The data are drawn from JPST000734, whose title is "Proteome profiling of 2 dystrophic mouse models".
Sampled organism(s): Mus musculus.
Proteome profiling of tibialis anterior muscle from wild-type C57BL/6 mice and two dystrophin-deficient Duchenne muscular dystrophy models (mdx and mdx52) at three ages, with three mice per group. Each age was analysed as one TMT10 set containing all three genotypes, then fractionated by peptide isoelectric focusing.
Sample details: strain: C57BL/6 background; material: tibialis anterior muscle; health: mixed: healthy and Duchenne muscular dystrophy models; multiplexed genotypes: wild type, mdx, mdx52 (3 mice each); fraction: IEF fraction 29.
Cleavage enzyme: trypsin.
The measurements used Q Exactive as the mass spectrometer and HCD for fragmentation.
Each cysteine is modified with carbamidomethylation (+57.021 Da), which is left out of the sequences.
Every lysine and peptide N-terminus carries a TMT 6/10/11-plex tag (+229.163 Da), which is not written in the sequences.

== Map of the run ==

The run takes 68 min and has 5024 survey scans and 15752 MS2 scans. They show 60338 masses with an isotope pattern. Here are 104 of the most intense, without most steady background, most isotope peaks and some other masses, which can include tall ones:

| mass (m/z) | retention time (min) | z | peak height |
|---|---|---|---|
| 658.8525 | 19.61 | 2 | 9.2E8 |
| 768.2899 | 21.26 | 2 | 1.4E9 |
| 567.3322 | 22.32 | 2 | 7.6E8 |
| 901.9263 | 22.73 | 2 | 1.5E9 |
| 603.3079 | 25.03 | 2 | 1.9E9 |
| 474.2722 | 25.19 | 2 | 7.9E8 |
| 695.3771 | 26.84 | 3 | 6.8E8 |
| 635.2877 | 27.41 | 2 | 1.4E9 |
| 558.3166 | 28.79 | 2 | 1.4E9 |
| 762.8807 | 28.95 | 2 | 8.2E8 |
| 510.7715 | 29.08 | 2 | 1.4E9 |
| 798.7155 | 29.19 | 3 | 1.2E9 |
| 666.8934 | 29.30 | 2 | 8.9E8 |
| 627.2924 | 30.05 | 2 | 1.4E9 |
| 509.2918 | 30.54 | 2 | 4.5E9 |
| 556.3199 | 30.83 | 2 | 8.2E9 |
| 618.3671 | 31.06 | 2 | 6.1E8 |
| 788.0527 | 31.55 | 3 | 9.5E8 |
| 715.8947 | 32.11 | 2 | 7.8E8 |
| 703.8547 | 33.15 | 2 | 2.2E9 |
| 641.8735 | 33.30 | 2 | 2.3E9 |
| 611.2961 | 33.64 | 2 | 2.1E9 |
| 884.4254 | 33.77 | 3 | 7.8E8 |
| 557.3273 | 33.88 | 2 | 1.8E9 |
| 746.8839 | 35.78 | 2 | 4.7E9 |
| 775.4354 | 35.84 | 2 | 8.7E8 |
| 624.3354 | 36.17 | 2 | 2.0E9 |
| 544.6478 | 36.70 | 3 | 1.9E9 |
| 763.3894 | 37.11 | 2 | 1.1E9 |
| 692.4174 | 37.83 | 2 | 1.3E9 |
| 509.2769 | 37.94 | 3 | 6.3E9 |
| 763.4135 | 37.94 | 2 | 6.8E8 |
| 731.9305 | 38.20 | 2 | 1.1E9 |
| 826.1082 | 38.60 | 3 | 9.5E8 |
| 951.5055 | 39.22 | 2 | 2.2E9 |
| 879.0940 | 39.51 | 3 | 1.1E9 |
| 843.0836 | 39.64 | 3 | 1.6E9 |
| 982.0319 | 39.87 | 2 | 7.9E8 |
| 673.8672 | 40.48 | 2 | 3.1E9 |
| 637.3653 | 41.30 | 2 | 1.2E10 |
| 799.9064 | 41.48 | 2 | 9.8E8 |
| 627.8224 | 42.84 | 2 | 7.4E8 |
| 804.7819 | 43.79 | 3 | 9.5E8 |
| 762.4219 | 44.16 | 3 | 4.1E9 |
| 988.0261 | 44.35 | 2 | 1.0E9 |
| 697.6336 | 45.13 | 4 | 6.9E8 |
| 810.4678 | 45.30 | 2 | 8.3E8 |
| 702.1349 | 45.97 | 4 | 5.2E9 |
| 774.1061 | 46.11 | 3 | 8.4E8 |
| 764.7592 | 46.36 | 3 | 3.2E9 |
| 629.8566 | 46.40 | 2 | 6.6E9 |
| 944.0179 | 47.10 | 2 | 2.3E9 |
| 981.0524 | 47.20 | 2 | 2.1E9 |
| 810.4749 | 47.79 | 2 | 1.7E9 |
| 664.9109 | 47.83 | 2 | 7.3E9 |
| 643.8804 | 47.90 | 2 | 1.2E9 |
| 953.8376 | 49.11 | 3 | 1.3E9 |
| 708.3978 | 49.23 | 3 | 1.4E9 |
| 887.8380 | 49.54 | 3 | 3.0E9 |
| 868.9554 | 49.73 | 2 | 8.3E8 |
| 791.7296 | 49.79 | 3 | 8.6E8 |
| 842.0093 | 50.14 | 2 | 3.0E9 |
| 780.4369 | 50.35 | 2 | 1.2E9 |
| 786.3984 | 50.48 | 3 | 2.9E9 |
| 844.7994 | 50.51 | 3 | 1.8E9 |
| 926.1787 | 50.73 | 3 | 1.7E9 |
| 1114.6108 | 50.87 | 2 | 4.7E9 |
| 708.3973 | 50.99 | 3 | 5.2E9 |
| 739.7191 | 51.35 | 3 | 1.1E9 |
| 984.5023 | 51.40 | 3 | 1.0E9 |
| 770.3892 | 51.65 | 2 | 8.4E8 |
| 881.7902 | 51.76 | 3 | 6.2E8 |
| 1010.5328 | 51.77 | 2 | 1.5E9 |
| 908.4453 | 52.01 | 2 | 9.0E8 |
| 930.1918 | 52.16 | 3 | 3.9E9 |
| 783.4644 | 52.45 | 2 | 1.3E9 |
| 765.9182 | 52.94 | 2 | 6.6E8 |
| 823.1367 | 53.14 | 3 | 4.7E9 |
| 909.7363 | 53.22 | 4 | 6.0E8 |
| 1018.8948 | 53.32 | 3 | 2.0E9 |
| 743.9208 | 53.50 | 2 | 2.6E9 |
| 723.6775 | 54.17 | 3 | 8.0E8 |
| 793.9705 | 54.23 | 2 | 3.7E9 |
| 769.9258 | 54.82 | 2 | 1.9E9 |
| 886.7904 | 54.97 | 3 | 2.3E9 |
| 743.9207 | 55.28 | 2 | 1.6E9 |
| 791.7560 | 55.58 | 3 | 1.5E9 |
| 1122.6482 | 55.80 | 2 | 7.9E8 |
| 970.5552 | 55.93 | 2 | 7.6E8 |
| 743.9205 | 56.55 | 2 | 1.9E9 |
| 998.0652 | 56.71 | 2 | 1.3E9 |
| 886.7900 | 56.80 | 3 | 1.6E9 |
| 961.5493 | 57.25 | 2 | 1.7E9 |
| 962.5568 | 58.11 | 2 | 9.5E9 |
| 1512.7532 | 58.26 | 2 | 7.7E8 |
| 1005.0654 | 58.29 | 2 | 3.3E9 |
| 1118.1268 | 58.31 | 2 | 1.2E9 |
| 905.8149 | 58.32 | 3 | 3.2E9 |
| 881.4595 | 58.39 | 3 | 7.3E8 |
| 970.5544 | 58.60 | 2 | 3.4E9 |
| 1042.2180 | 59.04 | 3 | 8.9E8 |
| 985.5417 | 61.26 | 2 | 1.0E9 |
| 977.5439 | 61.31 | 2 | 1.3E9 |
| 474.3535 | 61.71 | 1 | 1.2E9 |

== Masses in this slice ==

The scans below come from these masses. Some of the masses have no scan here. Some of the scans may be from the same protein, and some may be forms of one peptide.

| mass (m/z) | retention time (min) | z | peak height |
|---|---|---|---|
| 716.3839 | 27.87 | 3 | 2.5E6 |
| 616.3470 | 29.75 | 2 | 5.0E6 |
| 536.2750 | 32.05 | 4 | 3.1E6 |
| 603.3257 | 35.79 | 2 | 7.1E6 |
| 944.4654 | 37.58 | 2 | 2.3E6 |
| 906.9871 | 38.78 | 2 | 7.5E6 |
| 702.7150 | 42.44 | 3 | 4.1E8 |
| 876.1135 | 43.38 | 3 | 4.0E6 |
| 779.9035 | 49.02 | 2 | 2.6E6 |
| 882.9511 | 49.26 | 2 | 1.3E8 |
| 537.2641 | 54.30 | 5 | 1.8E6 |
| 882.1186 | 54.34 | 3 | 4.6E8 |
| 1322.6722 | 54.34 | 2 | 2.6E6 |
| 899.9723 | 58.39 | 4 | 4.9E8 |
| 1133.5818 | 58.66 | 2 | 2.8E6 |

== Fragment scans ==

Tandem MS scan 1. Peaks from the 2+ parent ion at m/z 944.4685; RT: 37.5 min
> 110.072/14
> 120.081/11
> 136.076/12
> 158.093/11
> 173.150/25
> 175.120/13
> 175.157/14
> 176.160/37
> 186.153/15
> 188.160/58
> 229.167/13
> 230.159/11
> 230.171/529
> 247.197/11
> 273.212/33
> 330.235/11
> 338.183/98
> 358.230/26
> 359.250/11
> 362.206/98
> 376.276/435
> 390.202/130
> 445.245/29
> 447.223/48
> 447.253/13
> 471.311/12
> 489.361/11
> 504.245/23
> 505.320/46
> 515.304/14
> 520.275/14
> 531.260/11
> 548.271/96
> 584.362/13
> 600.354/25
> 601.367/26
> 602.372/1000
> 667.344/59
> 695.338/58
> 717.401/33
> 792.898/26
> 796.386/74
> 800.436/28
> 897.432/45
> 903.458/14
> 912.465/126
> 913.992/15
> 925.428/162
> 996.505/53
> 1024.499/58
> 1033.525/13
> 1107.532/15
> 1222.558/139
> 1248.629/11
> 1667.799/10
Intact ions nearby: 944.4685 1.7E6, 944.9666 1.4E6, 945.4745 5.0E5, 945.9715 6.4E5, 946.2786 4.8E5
Call: CGTFTEVM[+15.9949]DPEK
ID confidence: almost certain, 99%
Source protein: Schlafen family member 5 (Slfn5, Q8CBA2)
Peak labels: y1 (376.276); y2 (505.320); y3 (602.372); y4 (717.401); b1 (390.202); b2 (447.223); b3 (548.271); b4 (695.338); b5 (796.386); b6 (925.428); b7 (1024.499); y1-17 (359.250); y3-18 (584.362); y5-64 (800.436); b8-64 (1107.532); b9-64 (1222.558); a1 (362.206); a3 (520.275); a4 (667.344); a6 (897.432); a7 (996.505); p-64^2 (912.465); imm F (120.081); whole tag (230.171)

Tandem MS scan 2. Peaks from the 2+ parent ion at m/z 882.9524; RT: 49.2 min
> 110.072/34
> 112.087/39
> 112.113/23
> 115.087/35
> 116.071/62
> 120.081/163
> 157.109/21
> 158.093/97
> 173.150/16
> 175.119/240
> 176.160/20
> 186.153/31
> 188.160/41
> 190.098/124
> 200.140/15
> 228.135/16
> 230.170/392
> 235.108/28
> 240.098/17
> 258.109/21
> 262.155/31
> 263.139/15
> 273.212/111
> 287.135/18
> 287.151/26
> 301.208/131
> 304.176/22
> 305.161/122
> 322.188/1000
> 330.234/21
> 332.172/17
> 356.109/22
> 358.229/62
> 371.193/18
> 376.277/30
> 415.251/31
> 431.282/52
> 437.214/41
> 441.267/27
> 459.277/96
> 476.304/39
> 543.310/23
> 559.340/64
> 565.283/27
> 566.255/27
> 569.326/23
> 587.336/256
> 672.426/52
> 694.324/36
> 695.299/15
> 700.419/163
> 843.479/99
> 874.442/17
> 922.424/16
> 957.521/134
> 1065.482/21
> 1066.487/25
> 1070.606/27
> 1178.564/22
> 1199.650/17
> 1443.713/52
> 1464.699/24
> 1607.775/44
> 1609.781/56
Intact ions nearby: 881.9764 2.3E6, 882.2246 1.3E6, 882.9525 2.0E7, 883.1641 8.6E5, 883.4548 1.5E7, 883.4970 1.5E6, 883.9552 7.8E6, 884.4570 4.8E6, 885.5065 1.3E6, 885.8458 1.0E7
Call: unknown

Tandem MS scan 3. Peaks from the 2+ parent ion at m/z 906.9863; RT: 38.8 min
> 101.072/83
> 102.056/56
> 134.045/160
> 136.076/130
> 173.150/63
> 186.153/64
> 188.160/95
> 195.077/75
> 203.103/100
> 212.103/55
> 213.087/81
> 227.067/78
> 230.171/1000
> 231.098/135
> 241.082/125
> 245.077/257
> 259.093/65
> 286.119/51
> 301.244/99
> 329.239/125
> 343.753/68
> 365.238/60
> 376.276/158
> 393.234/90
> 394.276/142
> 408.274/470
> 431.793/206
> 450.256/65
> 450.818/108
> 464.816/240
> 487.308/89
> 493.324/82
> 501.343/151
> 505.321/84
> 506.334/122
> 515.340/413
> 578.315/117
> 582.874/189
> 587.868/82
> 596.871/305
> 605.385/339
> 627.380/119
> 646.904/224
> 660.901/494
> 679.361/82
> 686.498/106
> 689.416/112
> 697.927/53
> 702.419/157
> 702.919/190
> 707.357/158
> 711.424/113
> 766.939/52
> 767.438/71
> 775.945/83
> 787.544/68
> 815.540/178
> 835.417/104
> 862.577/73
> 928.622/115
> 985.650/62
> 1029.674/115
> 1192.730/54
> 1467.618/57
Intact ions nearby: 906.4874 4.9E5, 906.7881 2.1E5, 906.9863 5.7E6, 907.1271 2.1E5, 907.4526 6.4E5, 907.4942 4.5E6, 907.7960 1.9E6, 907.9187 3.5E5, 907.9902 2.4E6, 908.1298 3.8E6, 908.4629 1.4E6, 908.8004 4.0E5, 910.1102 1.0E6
Call: VKELTYQTEED
ID confidence: almost certain, 99%
Source protein: Myosin-4 (Myh4, Q5SX39) (or a close relative)
Peak labels: y1 (134.045); b1 (329.239); b2 (686.498); b3 (815.540); b4 (928.622); b5 (1029.674); b5^2 (515.340); b6 (1192.730); b6^2 (596.871); b7^2 (660.901); b8^2 (711.424); b9^2 (775.945); y2-18 (245.077); b5-18^2 (506.334); b6-18^2 (587.868); b8-18^2 (702.419); b9-18^2 (766.939); b9-17^2 (767.438); a1 (301.244); a3 (787.544); imm Q (101.072); imm E (102.056); imm Y (136.076); whole tag (230.171); b8-18^2 isotope (702.919)

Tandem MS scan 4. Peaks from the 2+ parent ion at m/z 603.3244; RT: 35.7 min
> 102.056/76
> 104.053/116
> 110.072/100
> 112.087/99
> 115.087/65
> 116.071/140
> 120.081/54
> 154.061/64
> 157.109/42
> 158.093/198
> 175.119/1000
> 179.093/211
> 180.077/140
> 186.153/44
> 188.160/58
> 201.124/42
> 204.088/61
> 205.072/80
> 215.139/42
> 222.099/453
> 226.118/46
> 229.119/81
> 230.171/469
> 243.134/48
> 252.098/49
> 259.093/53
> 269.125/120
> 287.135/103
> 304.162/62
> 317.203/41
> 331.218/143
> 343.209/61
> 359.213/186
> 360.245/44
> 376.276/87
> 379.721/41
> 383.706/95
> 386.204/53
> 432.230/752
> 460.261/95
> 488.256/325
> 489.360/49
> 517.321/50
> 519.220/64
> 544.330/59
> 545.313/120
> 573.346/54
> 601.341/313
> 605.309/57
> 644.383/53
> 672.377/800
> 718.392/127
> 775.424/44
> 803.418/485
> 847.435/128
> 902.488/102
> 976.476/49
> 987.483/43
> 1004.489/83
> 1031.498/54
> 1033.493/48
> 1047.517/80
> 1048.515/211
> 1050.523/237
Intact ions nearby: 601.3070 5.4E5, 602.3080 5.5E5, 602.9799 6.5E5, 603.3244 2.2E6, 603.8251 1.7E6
Call: EQ[+0.9840]LAMVER
ID confidence: almost certain, 99%
Source protein: Myosin-4 (Myh4, Q5SX39) (or a close relative)
Peak labels: y1 (175.119); y2 (304.162); y5 (605.309); y6 (718.392); y7 (847.435); b1 (359.213); b2 (488.256); b3 (601.341); b4 (672.377); b5 (803.418); b6 (902.488); y1-18 (157.109); y1-17 (158.093); y2-17 (287.135); y3-17 (386.204); a1 (331.218); a2 (460.261); a3 (573.346); a4 (644.383); a5 (775.424); int. VE-28 (201.124); int. Q[+0.9840]L-28 (215.139); int. VE (229.119); int. Q[+0.9840]L (243.134); imm E (102.056); imm M (104.053); imm R-17 (112.087); whole tag (230.171)

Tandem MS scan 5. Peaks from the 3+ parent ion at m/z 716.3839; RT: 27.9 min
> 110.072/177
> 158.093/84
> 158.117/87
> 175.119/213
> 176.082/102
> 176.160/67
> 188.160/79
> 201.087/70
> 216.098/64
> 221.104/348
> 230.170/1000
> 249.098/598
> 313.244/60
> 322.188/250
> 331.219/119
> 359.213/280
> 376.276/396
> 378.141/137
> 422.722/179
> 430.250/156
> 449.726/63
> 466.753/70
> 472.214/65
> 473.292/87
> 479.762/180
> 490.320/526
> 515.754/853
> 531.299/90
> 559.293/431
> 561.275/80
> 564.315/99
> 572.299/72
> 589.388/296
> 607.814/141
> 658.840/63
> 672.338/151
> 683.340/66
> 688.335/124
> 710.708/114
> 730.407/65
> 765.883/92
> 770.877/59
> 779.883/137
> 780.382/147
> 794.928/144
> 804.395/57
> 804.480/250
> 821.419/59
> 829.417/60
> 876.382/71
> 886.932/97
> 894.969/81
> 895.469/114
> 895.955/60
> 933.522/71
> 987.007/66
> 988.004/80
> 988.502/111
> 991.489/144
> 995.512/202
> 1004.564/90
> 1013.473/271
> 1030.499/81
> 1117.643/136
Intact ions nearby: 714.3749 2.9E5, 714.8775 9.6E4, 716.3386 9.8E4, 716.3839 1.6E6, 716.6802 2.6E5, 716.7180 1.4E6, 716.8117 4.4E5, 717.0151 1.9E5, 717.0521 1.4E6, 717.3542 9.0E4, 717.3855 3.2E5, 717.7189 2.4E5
Call: EAEERADIAESQVNK
ID confidence: almost certain, 99%
Source protein: Myosin-4 (Myh4, Q5SX39) (or a close relative)
Peak labels: y1 (376.276); y2 (490.320); y3 (589.388); y5 (804.480); y6 (933.522); y7 (1004.564); y8 (1117.643); y11^2 (730.407); y12^2 (794.928); y14^2 (894.969); b1 (359.213); b2 (430.250); b3 (559.293); b4 (688.335); b5^2 (422.722); b7 (1030.499); b7^2 (515.754); b8^2 (572.299); b9^2 (607.814); b10^2 (672.338); b12^2 (779.883); b13^2 (829.417); y2-17 (473.292); b6-17^2 (449.726); b7-17 (1013.473); b12-18^2 (770.877); a1 (331.219); a3 (531.299); p-17^3 (710.708); int. AE (201.087); int. SQ (216.098); int. ERAD (472.214); whole tag (230.170); b12^2 isotope (780.382); y14^2 isotope (895.469)

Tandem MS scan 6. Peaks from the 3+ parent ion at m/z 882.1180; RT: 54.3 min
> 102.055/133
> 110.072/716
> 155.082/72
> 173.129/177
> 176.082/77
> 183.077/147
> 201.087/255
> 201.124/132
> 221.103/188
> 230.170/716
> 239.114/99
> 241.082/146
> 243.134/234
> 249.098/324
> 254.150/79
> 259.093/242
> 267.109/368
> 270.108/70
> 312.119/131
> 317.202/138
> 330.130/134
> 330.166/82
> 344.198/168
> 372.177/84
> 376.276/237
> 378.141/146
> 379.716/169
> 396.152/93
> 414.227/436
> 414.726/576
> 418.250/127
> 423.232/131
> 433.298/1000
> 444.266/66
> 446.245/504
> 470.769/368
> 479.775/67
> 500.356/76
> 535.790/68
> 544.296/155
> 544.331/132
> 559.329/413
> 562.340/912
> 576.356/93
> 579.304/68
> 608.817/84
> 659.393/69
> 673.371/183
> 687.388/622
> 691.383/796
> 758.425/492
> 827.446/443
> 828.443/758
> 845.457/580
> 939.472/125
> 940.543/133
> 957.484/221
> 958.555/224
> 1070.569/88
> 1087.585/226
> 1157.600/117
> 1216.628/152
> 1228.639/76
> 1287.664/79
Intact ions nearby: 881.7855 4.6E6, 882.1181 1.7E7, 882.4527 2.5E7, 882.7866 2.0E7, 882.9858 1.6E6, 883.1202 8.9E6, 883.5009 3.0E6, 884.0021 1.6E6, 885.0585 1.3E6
Call: SELQASLEEAEASLEHEEGK
ID confidence: almost certain, 99%
Source protein: Myosin-4 (Myh4, Q5SX39)
Peak labels: y1 (376.276); y2 (433.298); y3 (562.340); y4 (691.383); y5 (828.443); y5^2 (414.726); y6 (957.484); y7 (1070.569); y7^2 (535.790); y8 (1157.600); y8^2 (579.304); y9 (1228.639); b1 (317.202); b2 (446.245); b3 (559.329); b4 (687.388); b5 (758.425); b6 (845.457); b8 (1087.585); b9 (1216.628); b10 (1287.664); y3-18 (544.331); y4-18 (673.371); y6-18 (939.472); b6-18 (827.446); a2 (418.250); a4 (659.393); int. SL-28 (173.129); int. EA-18 (183.077); int. EA (201.087); int. SL (201.124); int. EH-28 (239.114); int. EE-18 (241.082); int. EL (243.134); int. EH-18 (249.098); int. EE (259.093); int. EH (267.109); int. EEA-18 (312.119); int. EEA (330.130); int. SLE (330.166); int. LEE (372.177); int. EHE-18 (378.141); int. EHE (396.152); imm E (102.055); imm H (110.072); whole tag (230.170)

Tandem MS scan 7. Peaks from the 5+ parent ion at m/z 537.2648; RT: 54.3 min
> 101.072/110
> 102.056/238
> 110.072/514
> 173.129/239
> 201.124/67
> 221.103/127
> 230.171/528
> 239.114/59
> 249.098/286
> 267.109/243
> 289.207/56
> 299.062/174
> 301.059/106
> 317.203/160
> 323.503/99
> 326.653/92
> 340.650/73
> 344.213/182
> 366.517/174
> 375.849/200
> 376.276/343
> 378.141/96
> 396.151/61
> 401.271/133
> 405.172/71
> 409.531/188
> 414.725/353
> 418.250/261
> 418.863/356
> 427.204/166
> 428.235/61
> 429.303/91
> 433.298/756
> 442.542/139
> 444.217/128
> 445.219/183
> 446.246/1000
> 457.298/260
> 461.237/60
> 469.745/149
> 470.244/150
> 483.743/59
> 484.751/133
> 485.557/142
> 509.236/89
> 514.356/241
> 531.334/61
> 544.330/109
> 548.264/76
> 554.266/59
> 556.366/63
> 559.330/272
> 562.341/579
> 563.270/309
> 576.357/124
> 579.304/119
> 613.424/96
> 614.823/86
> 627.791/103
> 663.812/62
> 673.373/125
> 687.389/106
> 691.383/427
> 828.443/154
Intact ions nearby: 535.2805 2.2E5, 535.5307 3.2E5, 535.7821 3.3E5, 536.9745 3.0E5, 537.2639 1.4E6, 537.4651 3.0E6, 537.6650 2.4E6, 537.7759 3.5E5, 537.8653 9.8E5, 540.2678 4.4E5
Against scan 6, this peptide measures about 37.96 Da heavier. The peaks in common include that scan's b4, y1, y2, y3, y4, y5, y5^2 and y8^2.
Call: SELQASLEEAEASLEHEEGK with a potassium ion in place of a proton (+37.956 Da) (unlocalised)
ID confidence: highly likely, 90%
Source protein: Myosin-4 (Myh4, Q5SX39)
Peak labels: y1 (376.276); y2 (433.298); y3 (562.341); y4 (691.383); y5 (828.443); y5^2 (414.725); y8^2 (579.304); y9^2 (614.823); b1 (317.203); b2 (446.246); b3 (559.330); b4 (687.389); y3-18 (544.330); y4-18 (673.373); y6-18^2 (470.244); b2-18 (428.235); a1 (289.207); a2 (418.250); a3 (531.334); int. SL-28 (173.129); int. SL (201.124); int. EH-28 (239.114); int. EH-18 (249.098); int. EH (267.109); int. EHE-18 (378.141); int. EHE (396.151); int. LEHE (509.236); imm Q (101.072); imm E (102.056); imm H (110.072); whole tag (230.171)

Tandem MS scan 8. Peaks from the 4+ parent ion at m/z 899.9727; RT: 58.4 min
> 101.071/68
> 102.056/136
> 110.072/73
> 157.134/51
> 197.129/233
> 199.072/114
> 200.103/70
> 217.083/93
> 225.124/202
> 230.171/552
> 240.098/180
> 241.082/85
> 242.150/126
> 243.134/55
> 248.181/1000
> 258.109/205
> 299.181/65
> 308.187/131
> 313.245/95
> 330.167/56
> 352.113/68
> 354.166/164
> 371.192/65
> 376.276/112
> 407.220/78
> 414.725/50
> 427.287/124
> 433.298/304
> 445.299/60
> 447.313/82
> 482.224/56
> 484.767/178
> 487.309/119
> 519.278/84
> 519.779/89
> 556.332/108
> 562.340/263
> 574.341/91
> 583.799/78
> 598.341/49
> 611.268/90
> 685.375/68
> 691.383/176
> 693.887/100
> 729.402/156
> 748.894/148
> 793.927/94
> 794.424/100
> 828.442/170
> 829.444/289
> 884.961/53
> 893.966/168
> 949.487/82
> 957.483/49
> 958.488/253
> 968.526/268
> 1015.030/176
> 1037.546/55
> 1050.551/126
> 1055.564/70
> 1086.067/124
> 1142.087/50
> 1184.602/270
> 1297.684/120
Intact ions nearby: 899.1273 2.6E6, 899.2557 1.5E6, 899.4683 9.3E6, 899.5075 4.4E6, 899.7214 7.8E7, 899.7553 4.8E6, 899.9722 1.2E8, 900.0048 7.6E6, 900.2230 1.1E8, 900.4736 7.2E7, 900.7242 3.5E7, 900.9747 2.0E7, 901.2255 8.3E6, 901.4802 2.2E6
Call: not identified

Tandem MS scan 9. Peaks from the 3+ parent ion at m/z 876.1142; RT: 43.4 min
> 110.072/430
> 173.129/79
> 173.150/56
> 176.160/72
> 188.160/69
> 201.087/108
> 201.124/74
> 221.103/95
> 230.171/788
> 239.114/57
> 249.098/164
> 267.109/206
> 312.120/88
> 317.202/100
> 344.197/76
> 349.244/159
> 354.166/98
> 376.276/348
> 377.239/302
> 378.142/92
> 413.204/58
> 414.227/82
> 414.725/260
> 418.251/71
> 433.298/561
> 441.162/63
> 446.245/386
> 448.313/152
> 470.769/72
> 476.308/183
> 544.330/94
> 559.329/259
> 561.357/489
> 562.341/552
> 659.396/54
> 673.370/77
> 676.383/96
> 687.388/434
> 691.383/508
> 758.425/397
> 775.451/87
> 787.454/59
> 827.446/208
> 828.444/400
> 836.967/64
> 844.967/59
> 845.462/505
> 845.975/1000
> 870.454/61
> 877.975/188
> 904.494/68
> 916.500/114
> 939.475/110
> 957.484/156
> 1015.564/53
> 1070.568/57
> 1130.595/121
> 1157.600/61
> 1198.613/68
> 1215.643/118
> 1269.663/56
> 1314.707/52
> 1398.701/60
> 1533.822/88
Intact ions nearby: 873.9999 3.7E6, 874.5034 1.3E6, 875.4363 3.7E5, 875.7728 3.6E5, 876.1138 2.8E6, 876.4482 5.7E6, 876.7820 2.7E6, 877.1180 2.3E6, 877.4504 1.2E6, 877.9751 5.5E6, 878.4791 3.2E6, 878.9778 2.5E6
Call: SELQASLE[-18.0106]EAEASLEHEEGK
ID confidence: less likely, 30%
Alternatives: SELQASLEE[-18.0106]AEASLEHEEGK (less likely, 30%); SELQAS[-18.0106]LEEAEASLEHEEGK (less likely, 25%)
Positional isomers that this scan does not fully resolve.
Source protein: Myosin-4 (Myh4, Q5SX39)
Peak labels for the leading candidate: y1 (376.276); y2 (433.298); y3 (562.341); y4 (691.383); y5 (828.444); y5^2 (414.725); y6 (957.484); y7 (1070.568); y8 (1157.600); b1 (317.202); b2 (446.245); b3 (559.329); b4 (687.388); b5 (758.425); b6 (845.462); b9 (1198.613); b10 (1269.663); b11 (1398.701); y3-18 (544.330); y4-18 (673.370); y6-18 (939.475); b6-18 (827.446); a2 (418.251); a4 (659.396); int. SL-28 (173.129); int. EA (201.087); int. SL (201.124); int. EH-28 (239.114); int. EH-18 (249.098); int. EH (267.109); int. E[-18.0106]EA (312.120); int. LE[-18.0106]E (354.166); int. E[-18.0106]EAE (441.162); imm H (110.072); whole tag (230.171)

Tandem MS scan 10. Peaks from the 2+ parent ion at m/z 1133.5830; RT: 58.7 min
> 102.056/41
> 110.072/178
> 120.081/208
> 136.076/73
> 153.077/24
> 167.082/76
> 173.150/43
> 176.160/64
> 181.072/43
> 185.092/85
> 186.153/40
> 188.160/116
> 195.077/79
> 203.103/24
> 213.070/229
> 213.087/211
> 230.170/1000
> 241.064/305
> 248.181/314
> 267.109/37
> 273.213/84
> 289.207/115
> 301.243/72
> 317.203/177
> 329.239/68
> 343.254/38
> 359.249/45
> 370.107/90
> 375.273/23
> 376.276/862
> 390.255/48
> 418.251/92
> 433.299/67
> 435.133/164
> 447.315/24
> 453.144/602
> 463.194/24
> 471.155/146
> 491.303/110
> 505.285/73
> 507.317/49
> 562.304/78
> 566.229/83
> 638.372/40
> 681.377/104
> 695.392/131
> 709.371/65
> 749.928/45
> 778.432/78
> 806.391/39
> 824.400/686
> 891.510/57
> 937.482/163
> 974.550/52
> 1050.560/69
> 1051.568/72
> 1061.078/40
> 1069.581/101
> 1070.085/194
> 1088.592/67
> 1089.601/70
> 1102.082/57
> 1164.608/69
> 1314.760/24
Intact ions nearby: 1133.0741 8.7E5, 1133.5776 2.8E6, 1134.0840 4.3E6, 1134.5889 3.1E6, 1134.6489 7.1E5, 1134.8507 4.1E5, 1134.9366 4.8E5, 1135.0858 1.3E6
Call: STSGFDIINM[+15.9949]LM[+15.9949]GFDK
ID confidence: almost certain, 99%
Source protein: Armadillo-like helical domain-containing protein 3 (Armh3, Q6PD19)
Peak labels: y1 (376.276); y2 (491.303); y3 (638.372); y4 (695.392); b1 (317.203); b2 (418.251); b3 (505.285); b4 (562.304); b5 (709.371); b6 (824.400); b7 (937.482); b8 (1050.560); b9 (1164.608); y1-17 (359.249); y5-64 (778.432); y6-64 (891.510); b6-18 (806.391); a1 (289.207); a2 (390.255); a5 (681.377); imm F (120.081); whole tag (230.170); b8 isotope (1051.568)

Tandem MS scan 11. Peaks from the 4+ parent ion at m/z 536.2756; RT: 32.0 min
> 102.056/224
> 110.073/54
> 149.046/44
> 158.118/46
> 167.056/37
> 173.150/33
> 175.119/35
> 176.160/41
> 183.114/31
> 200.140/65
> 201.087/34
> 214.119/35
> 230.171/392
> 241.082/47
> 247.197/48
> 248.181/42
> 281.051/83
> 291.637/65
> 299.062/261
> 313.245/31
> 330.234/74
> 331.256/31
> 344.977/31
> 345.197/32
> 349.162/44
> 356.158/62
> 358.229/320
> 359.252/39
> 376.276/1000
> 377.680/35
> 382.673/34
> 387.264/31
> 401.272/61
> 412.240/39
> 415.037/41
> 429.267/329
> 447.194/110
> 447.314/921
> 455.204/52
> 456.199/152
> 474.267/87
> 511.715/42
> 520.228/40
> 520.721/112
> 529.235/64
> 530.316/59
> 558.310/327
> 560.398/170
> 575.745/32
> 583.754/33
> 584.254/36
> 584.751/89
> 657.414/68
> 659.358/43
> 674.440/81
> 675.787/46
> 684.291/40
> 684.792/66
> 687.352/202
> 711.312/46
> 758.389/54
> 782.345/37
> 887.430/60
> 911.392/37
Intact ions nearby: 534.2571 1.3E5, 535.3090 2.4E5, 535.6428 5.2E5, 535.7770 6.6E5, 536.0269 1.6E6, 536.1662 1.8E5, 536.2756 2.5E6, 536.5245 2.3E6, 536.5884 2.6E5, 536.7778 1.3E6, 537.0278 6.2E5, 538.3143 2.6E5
Call: QAEEAEEQSNVNLAK with an aluminium ion in place of three protons (+23.958 Da); the site is not settled
ID confidence: highly likely, 90%
Source protein: Myosin-4 (Myh4, Q5SX39) (or a close relative)
Peak labels: y1 (376.276); y2 (447.314); y3 (560.398); y4 (674.440); b1 (358.229); b2 (429.267); b4 (711.312); b5 (782.345); b6 (911.392); y1-17 (359.252); y4-17 (657.414); b2-17 (412.240); a1 (330.234); a2 (401.272); int. EA (201.087); int. NV (214.119); imm E (102.056); whole tag (230.171)

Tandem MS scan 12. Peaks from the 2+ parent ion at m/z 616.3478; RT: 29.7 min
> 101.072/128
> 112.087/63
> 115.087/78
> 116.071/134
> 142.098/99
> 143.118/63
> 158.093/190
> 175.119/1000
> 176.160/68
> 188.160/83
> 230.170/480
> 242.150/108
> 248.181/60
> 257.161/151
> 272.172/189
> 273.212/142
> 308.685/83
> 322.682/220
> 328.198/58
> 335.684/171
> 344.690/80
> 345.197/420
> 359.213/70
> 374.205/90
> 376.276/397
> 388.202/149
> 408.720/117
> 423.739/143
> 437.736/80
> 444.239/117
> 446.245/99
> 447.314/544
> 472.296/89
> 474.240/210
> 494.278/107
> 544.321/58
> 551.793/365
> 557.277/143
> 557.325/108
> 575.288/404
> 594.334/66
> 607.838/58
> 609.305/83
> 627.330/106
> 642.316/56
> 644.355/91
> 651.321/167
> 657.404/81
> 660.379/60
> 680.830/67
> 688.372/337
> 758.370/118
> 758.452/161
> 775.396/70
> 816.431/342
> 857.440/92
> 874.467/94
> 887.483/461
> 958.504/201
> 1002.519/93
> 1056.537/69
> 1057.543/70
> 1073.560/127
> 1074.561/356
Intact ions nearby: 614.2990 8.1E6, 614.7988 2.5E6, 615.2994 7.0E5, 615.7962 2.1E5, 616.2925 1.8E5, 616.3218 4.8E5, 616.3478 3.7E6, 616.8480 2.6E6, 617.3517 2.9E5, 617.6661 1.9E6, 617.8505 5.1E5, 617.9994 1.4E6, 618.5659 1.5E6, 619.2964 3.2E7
Call: DETLQAAVR
ID confidence: almost certain, 99%
Source protein: Calcium-independent phospholipase A2-gamma (Pnpla8, Q8K1N1)
Peak labels: y1 (175.119); y5 (544.321); y6 (657.404); y7 (758.452); b1 (345.197); b2 (474.240); b3 (575.288); b4 (688.372); b5 (816.431); b7 (958.504); y1-17 (158.093); y2-17 (257.161); y3-17 (328.198); b3-18 (557.277); a2 (446.245); a4 (660.379); p-17^2 (607.838); int. LQ (242.150); imm Q (101.072); imm R-17 (112.087); whole tag (230.170)

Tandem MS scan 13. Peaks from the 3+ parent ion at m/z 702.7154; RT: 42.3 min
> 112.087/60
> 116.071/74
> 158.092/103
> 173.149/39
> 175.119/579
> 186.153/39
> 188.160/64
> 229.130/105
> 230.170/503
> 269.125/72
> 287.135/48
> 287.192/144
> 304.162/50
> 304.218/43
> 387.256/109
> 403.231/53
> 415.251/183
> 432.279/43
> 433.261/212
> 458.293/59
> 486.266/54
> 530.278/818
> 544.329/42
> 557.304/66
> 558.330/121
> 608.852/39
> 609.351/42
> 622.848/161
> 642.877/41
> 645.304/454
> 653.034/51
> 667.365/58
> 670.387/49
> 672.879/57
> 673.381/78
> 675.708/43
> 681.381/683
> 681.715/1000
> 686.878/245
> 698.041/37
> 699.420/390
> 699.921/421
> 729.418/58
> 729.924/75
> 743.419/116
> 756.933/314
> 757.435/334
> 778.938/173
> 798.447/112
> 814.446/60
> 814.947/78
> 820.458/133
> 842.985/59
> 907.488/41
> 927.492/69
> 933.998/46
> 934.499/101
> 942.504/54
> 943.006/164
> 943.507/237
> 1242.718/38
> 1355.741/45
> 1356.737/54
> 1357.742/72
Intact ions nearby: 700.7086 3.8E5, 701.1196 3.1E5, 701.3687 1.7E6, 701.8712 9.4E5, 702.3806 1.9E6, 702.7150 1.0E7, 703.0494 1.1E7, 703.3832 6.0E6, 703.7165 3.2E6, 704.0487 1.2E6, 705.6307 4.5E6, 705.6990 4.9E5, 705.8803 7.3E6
Call: GQDDLKEQLAM[+15.9949]VER
ID confidence: almost certain, 99%
Source protein: Myosin-4 (Myh4, Q5SX39)
Peak labels: y1 (175.119); y2 (304.162); y3 (403.231); b1 (287.192); b2 (415.251); b3 (530.278); b4 (645.304); b6^2 (558.330); b7^2 (622.848); b8^2 (686.878); b9^2 (743.419); b10^2 (778.938); y1-17 (158.092); y2-17 (287.135); y4-64 (486.266); y5-64 (557.304); y6-64 (670.387); y7-64 (798.447); y8-64 (927.492); a2 (387.256); p-64^3 (681.381); imm R-17 (112.087); whole tag (230.170); p-64^3 isotope (681.715)

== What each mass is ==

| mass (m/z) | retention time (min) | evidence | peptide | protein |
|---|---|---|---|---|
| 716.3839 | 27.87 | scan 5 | EAEERADIAESQVNK | Myh4 (or a close relative) |
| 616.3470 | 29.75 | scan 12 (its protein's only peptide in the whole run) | DETLQAAVR | Pnpla8 (rests on one peptide) |
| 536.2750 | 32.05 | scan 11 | QAEEAEEQSNVNLAK with an aluminium ion in place of three protons (+23.958 Da); the site is not settled | Myh4 (or a close relative) |
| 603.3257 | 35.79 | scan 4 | EQ[+0.9840]LAMVER | Myh4 (or a close relative) |
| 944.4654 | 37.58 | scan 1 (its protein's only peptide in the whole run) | CGTFTEVM[+15.9949]DPEK | Slfn5 (rests on one peptide) |
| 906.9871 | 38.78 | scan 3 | VKELTYQTEED | Myh4 (or a close relative) |
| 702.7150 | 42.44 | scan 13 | GQDDLKEQLAM[+15.9949]VER | Myh4 |
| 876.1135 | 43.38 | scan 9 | SELQASLE[-18.0106]EAEASLEHEEGK (site uncertain) | Myh4 |
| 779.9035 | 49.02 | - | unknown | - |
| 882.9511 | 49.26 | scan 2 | unknown | - |
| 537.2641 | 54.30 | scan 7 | SELQASLEEAEASLEHEEGK + a potassium ion in place of a proton (+37.956 Da) (site open) | Myh4 |
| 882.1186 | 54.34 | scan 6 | SELQASLEEAEASLEHEEGK | Myh4 |
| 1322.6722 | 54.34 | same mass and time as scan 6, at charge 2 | SELQASLEEAEASLEHEEGK | Myh4 |
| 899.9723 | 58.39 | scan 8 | unknown | - |
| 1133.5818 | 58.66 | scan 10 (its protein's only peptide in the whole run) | STSGFDIINM[+15.9949]LM[+15.9949]GFDK | Armh3 (rests on one peptide) |

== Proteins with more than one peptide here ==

- Scans 3, 4, 5, 6, 7, 9, 11 and 13: 6 peptides of Myosin-4 (Myh4, Q5SX39). These scans cover residues 1542-1561, 1667-1680, 1851-1861, 1885-1899 and 1909-1923 of its 1939 residues. 4 of the peptides could also come from a close relative.